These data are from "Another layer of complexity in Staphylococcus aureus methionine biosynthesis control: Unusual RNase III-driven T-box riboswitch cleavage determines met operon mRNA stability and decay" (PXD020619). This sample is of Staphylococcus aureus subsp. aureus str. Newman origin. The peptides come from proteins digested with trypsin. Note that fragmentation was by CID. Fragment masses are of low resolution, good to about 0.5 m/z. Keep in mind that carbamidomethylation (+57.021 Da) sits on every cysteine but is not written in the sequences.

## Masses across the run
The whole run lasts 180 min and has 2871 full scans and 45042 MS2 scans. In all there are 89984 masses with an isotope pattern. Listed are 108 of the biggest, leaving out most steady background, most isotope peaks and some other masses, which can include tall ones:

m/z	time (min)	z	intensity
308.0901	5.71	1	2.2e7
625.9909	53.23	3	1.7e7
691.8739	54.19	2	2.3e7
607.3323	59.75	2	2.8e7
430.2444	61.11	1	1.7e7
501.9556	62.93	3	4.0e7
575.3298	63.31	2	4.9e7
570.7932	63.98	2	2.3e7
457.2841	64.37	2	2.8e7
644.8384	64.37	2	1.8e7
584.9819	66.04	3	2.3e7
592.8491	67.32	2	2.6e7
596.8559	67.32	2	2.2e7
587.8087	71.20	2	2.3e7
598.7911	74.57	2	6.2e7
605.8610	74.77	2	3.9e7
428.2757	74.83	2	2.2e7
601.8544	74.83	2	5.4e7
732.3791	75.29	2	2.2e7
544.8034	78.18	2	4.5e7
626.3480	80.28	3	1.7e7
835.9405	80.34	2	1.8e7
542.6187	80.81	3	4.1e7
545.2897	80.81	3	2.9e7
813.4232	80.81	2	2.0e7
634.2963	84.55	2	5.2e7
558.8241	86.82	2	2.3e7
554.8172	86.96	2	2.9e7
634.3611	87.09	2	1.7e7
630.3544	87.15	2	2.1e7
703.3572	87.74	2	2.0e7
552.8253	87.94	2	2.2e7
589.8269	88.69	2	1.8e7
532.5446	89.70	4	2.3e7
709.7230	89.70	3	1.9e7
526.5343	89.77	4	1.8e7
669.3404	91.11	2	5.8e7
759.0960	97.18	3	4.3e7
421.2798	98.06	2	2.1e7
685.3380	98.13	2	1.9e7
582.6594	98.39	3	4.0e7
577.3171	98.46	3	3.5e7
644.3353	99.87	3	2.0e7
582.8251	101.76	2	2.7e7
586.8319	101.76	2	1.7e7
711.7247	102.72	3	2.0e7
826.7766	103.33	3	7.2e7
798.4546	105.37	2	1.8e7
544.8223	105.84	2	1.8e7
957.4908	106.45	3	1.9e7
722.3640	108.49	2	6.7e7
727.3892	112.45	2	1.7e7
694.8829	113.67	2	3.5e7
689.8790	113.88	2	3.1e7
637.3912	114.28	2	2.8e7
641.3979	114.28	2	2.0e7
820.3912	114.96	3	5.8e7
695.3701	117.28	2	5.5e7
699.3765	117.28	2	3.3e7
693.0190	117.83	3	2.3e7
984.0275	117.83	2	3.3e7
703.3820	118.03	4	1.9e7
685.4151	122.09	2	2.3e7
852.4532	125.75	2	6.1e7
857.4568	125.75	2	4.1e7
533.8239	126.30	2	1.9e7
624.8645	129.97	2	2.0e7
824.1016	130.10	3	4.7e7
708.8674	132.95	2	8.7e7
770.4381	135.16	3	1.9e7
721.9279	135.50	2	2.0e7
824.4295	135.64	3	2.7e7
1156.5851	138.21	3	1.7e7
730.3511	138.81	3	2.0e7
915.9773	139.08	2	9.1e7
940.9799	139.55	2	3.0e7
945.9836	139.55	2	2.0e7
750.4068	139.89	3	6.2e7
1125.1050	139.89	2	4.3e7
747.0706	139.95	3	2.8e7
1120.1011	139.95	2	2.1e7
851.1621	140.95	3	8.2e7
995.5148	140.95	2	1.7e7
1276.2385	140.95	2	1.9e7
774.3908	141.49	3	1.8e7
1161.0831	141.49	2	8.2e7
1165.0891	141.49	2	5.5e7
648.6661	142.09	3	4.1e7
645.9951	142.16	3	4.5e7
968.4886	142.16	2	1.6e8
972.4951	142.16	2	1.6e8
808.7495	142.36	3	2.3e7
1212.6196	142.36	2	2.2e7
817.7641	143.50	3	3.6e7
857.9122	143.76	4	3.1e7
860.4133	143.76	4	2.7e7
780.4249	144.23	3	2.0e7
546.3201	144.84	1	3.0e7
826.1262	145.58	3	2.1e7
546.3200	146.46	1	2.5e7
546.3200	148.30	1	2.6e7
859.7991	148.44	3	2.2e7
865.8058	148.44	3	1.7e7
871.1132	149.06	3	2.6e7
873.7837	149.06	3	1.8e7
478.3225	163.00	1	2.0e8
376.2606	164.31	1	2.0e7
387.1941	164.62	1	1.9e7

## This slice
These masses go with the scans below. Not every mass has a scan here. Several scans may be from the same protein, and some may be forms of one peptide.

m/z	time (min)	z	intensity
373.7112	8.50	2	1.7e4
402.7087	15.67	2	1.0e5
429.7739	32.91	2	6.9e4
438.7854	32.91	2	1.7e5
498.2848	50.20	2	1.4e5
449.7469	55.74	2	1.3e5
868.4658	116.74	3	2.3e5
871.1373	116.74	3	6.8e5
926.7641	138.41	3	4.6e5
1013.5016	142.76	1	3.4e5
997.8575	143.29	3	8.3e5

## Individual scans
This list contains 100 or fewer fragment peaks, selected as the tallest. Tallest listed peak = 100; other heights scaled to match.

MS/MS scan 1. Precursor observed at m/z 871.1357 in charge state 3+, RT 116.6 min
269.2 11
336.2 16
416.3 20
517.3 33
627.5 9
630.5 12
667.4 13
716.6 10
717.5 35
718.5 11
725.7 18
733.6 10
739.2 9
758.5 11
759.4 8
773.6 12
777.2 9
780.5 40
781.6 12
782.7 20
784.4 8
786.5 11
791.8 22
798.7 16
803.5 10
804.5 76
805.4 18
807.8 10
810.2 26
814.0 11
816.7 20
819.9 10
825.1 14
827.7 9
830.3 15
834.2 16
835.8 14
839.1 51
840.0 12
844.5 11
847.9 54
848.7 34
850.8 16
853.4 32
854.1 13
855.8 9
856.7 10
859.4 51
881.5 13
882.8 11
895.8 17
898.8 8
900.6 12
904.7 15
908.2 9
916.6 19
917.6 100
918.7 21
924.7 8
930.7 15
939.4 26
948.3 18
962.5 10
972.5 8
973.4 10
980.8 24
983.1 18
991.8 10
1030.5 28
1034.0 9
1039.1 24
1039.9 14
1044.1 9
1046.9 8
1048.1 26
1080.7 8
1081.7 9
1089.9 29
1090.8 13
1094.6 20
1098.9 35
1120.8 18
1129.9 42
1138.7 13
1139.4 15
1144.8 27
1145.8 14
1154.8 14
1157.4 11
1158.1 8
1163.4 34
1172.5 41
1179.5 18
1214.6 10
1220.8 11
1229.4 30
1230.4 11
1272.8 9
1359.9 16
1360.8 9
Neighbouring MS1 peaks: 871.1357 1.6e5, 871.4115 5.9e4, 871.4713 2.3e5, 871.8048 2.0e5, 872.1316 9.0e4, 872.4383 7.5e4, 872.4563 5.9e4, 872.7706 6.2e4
Sequences that fit: {"VHVPYAITVNGTSQNILSSLTFNK(+8.01)": "99%"}
What each peak is: {"y2": 269.2, "y3": 416.3, "y4": 517.3, "y5": 630.5, "y6": 717.5, "y7": 804.5, "y8": 917.6, "y10": 1144.8, "y11": 1272.8, "y15^2+": 816.7, "y17^2+": 916.6, "y21^2+": 1138.7, "b6": 667.4, "b7": 780.5, "b8": 881.5, "b10": 1094.6, "b15^2+": 791.8, "b16^2+": 847.9, "b17^2+": 904.7, "b18^2+": 948.3, "b19^2+": 991.8, "b20^2+": 1048.1, "b21^2+": 1098.9, "b22^2+": 1172.5, "b23^2+": 1229.4, "y7-H2O": 786.5, "y8-NH3": 900.6, "y21-H2O^2+": 1129.9, "b16-H2O^2+": 839.1, "b22-H2O^2+": 1163.4, "y6 isotope": 718.5, "b7 isotope": 781.6, "y7 isotope": 805.4, "y8 isotope": 918.7, "y10 isotope": 1145.8}

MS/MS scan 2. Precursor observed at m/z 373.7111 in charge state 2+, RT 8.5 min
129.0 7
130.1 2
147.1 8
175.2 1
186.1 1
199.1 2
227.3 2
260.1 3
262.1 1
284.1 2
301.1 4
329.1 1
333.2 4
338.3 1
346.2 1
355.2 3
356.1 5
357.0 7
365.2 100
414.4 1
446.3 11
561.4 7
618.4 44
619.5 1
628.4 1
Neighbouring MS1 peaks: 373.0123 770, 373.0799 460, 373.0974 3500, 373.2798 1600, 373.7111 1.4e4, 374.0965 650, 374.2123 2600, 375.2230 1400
Sequences that fit: {"KGDLASR": "99%"}
What each peak is: {"y1": 175.2, "y3": 333.2, "y4": 446.3, "y5": 561.4, "y6": 618.4, "b3": 301.1, "b3-NH3": 284.1, "y6 isotope": 619.5}

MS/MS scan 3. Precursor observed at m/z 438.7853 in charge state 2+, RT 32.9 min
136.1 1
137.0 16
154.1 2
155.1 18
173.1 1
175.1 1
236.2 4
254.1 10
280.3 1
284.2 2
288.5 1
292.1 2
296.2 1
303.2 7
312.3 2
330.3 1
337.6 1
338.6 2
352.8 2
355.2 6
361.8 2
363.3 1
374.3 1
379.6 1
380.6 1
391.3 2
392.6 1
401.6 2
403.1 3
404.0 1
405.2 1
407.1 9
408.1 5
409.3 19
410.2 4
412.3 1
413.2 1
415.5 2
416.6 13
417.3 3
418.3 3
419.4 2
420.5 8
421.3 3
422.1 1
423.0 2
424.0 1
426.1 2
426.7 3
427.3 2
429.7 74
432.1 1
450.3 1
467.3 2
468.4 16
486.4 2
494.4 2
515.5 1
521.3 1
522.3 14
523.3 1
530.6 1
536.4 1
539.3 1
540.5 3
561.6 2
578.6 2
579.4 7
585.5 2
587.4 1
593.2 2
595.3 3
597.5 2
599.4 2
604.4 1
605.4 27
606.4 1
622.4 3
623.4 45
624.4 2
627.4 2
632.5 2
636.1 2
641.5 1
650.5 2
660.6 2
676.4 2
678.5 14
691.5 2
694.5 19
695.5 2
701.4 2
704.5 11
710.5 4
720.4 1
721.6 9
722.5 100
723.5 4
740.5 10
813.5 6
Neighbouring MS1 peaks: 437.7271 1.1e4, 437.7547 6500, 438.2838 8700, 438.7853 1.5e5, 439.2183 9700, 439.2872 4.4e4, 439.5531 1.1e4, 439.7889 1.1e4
Sequences that fit: {"R(+10.01)IEITVK(+8.01)": "99%"}
What each peak is: {"y1": 155.1, "y2": 254.1, "y3": 355.2, "y4": 468.4, "y5": 597.5, "y6": 710.5, "b3": 409.3, "b4": 522.3, "b5": 623.4, "b6": 722.5, "y1-H2O": 137.0, "y2-H2O": 236.2, "y5-H2O": 579.4, "b5-H2O": 605.4, "b6-H2O": 704.5, "a5": 595.3, "a6": 694.5, "precursor-H2O^2+": 429.7, "b3 isotope": 410.2, "b4 isotope": 523.3, "b5-H2O isotope": 606.4, "b5 isotope": 624.4, "b6 isotope": 723.5}

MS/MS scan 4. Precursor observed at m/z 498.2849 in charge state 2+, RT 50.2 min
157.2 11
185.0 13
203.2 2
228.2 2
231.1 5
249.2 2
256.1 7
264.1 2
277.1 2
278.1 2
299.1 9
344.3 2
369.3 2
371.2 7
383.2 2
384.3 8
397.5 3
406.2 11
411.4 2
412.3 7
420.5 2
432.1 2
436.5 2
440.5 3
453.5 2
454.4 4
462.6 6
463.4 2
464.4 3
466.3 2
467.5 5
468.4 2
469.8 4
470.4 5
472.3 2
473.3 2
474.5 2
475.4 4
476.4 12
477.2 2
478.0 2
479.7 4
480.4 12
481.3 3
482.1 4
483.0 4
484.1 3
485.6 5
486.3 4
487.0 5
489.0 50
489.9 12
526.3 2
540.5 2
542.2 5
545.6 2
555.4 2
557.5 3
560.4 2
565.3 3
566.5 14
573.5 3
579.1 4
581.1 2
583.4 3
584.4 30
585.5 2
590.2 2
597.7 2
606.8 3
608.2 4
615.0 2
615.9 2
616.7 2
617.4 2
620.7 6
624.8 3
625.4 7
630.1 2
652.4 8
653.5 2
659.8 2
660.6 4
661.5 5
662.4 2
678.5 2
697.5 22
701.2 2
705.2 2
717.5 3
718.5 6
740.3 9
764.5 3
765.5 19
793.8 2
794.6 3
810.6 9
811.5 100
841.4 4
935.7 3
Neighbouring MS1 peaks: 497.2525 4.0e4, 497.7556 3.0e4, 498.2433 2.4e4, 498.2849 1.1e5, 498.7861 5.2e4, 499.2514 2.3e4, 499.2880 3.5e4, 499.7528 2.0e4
Sequences that fit: {"AININVDTK(+8.01)": "99%"}
What each peak is: {"y2": 256.1, "y3": 371.2, "y4": 470.4, "y5": 584.4, "y6": 697.5, "y7": 811.5, "y7^2+": 406.2, "b2": 185.0, "b3": 299.1, "b4": 412.3, "b6": 625.4, "b7": 740.3, "b8": 841.4, "a2": 157.2, "a4": 384.3, "precursor-H2O^2+": 489.0, "y5 isotope": 585.5}

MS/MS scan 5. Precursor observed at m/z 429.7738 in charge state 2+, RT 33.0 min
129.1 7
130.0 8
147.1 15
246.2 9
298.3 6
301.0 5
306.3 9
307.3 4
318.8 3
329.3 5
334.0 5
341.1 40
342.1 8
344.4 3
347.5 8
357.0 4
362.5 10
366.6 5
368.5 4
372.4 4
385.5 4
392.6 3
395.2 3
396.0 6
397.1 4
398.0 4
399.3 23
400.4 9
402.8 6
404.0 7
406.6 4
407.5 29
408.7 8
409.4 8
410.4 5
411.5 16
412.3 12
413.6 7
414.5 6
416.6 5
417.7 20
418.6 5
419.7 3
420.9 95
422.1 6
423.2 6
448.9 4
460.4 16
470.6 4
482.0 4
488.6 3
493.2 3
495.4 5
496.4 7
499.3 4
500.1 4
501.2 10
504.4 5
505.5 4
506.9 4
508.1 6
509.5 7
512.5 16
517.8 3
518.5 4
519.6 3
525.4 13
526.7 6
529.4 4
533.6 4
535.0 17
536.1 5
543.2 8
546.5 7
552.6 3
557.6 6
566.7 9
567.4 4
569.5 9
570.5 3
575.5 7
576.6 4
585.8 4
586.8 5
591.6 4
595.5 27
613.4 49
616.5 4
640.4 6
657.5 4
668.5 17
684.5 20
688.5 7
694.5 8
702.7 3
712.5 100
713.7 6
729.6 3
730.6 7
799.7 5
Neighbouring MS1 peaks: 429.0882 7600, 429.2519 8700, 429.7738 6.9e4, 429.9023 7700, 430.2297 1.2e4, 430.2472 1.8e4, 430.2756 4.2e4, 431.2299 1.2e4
Sequences that fit: {"RIEITVK": "90%"}
What each peak is: {"y1": 147.1, "y2": 246.2, "y4": 460.4, "b3": 399.3, "b4": 512.5, "b5": 613.4, "b6": 712.5, "b5-H2O": 595.5, "b6-H2O": 694.5, "a6 or y6-H2O": 684.5, "precursor-H2O^2+": 420.9, "b6 isotope": 713.7}

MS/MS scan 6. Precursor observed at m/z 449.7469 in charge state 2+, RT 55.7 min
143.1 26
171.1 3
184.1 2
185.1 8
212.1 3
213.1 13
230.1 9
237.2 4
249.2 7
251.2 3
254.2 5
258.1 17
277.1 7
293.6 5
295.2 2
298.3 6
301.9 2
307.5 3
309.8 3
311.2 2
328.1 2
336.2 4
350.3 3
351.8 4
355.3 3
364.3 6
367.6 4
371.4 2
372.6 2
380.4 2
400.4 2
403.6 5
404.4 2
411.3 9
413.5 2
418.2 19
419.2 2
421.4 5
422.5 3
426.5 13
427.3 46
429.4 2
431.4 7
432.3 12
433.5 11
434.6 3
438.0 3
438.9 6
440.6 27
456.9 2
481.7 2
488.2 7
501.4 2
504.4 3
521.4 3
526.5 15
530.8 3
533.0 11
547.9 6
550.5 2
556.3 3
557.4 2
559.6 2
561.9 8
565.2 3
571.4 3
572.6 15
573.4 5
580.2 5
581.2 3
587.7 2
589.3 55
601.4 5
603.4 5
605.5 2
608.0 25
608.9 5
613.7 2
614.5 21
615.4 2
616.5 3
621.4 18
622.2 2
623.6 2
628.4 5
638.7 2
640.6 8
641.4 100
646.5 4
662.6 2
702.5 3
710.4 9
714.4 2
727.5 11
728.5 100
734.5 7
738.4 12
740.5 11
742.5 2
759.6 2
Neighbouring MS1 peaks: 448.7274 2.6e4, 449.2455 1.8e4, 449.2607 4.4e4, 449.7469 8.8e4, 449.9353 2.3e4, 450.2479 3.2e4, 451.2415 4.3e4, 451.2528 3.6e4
Sequences that fit: {"GISDIDLR(+10.01)": "98%"}
What each peak is: {"y1": 185.1, "y2": 298.3, "y3": 413.5, "y4": 526.5, "y5": 641.4, "y6": 728.5, "b3": 258.1, "b6": 601.4, "b7": 714.4, "y6-H2O": 710.4, "b4-H2O": 355.3, "a2": 143.1, "a3": 230.1, "precursor-H2O^2+": 440.6}

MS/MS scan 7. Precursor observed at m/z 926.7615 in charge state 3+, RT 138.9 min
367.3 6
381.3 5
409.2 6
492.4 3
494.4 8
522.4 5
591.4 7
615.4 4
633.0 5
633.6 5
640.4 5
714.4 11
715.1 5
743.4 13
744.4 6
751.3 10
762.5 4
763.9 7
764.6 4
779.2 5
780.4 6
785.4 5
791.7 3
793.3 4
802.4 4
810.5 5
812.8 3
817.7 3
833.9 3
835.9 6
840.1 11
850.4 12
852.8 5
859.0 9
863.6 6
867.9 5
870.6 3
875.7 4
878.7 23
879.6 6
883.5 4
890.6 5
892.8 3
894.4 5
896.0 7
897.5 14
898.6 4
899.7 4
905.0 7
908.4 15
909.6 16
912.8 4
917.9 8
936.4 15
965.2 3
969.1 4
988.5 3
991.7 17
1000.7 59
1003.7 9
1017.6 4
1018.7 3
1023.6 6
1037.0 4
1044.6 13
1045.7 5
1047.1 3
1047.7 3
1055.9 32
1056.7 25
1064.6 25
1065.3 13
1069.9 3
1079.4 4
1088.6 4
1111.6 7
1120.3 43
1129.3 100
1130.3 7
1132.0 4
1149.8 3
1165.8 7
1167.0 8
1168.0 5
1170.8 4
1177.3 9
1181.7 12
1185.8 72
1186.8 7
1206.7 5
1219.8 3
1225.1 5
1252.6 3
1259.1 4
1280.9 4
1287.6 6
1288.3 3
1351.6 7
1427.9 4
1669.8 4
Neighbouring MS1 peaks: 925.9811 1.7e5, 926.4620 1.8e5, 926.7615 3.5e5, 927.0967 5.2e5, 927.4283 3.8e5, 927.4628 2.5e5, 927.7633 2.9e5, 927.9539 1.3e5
Sequences that fit: {"GFGFIEQEN(+0.98)GGDVFVHFSGIASDGYK": "85%"}
What each peak is: {"y3": 367.3, "y6": 640.4, "y8": 810.5, "y9": 897.5, "y10": 1044.6, "y11": 1181.7, "y13": 1427.9, "y13^2+": 714.4, "y16^2+": 850.4, "y17^2+": 878.7, "y18^2+": 936.4, "y19^2+": 1000.7, "y20^2+": 1064.6, "y21^2+": 1129.3, "y22^2+": 1185.8, "y23^2+": 1259.1, "y23^3+": 840.1, "b4": 409.2, "b5": 522.4, "b8": 908.4, "b9": 1023.6, "b12": 1252.6, "b13": 1351.6, "b23^2+": 1206.7, "y19-H2O^2+": 991.7, "y21-H2O^2+": 1120.3, "b8-H2O": 890.6, "y24^3+ or b16-H2O^2+": 859.0, "y9 isotope": 898.6, "y10 isotope": 1045.7}

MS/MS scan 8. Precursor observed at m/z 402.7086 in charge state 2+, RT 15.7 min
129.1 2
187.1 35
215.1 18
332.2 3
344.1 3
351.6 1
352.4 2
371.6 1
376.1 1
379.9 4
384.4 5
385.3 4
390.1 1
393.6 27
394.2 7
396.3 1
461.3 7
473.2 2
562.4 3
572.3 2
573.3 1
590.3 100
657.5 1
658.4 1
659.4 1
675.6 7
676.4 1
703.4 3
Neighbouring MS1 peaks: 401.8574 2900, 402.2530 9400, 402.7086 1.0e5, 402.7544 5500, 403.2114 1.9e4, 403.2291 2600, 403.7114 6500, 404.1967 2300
Sequences that fit: {"TLEEGQK": "99%"}
What each peak is: {"y3": 332.2, "y4": 461.3, "y5": 590.3, "y6": 703.4, "y6^2+": 352.4, "b2": 215.1, "b3": 344.1, "b4": 473.2, "y1-H2O": 129.1, "y5-H2O": 572.3, "a2": 187.1, "precursor-H2O^2+": 393.6}

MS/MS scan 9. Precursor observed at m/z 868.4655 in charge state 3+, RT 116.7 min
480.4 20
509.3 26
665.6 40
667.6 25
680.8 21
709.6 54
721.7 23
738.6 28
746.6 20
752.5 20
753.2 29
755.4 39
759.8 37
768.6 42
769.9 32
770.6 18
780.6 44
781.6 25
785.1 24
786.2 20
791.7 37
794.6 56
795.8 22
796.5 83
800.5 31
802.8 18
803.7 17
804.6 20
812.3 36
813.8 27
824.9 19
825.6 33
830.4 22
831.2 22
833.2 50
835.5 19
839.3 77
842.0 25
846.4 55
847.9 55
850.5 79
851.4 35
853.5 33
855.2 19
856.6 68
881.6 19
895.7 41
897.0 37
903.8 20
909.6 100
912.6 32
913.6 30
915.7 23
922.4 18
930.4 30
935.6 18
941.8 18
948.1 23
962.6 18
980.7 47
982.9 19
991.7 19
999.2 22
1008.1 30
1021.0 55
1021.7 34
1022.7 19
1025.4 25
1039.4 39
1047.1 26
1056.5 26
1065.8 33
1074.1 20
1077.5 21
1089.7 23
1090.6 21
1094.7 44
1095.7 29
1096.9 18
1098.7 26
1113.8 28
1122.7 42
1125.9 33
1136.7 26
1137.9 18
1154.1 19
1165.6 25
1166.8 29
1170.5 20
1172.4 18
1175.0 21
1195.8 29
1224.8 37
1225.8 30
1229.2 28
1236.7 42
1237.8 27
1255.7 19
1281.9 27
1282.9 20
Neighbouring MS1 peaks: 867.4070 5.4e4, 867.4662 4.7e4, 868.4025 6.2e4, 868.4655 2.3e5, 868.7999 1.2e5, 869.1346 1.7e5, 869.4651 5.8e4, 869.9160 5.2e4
Relative to scan 1, this peptide measures about 8.01 Da lighter. The peaks in common include scan 1's b10, b15^2+, b16^2+, b18^2+, b19^2+, b21^2+, b22^2+ and b23^2+. Shifted by that mass: scan 1's y4 to 509.3, y6 to 709.6, y7 to 796.5, y8 to 909.6, y10 to 1136.7.
Sequences that fit: {"VHVPYAITVNGTSQNILSSLTFNK": "99%"}
What each peak is: {"y4": 509.3, "y6": 709.6, "y7": 796.5, "y8": 909.6, "y9": 1022.7, "y10": 1136.7, "y14^2+": 755.4, "y17^2+": 912.6, "b7": 780.6, "b8": 881.6, "b9": 980.7, "b10": 1094.7, "b15^2+": 791.7, "b16^2+": 847.9, "b18^2+": 948.1, "b19^2+": 991.7, "b21^2+": 1098.7, "b22^2+": 1172.4, "b23^2+": 1229.2, "a7": 752.5, "b7 isotope": 781.6, "b10 isotope": 1095.7, "y10 isotope": 1137.9}

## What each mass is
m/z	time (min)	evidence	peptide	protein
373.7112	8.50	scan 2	KGDLASR	rplQ
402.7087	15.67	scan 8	TLEEGQK	cspB
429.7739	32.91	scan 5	RIEITVK	NWMN_1872 (or a close relative)
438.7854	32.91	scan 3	R(+10.01)IEITVK(+8.01)	NWMN_1872 (or a close relative)
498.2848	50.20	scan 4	AININVDTK(+8.01)	NWMN_1872
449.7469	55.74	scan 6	GISDIDLR(+10.01)	NWMN_1872 (or a close relative)
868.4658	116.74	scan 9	VHVPYAITVNGTSQNILSSLTFNK	NWMN_1872
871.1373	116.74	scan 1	VHVPYAITVNGTSQNILSSLTFNK(+8.01)	NWMN_1872
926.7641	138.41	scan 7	GFGFIEQEN(+0.98)GGDVFVHFSGIASDGYK	cspB
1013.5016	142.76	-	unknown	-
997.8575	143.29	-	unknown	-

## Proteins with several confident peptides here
- Scans 1, 3, 4, 5, 6 and 9: 4 peptides of 65 kDa membrane protein (NWMN_1872, A6QIG2). These scans cover residues 49-72, 94-101, 139-147 and 359-365 of its 584 residues. 2 of the peptides could also come from a close relative.
- Scans 7 and 8: 2 peptides of Cold shock protein CspA (cspB, A0A0H3KB01). These scans cover residues 14-46 of its 66 residues.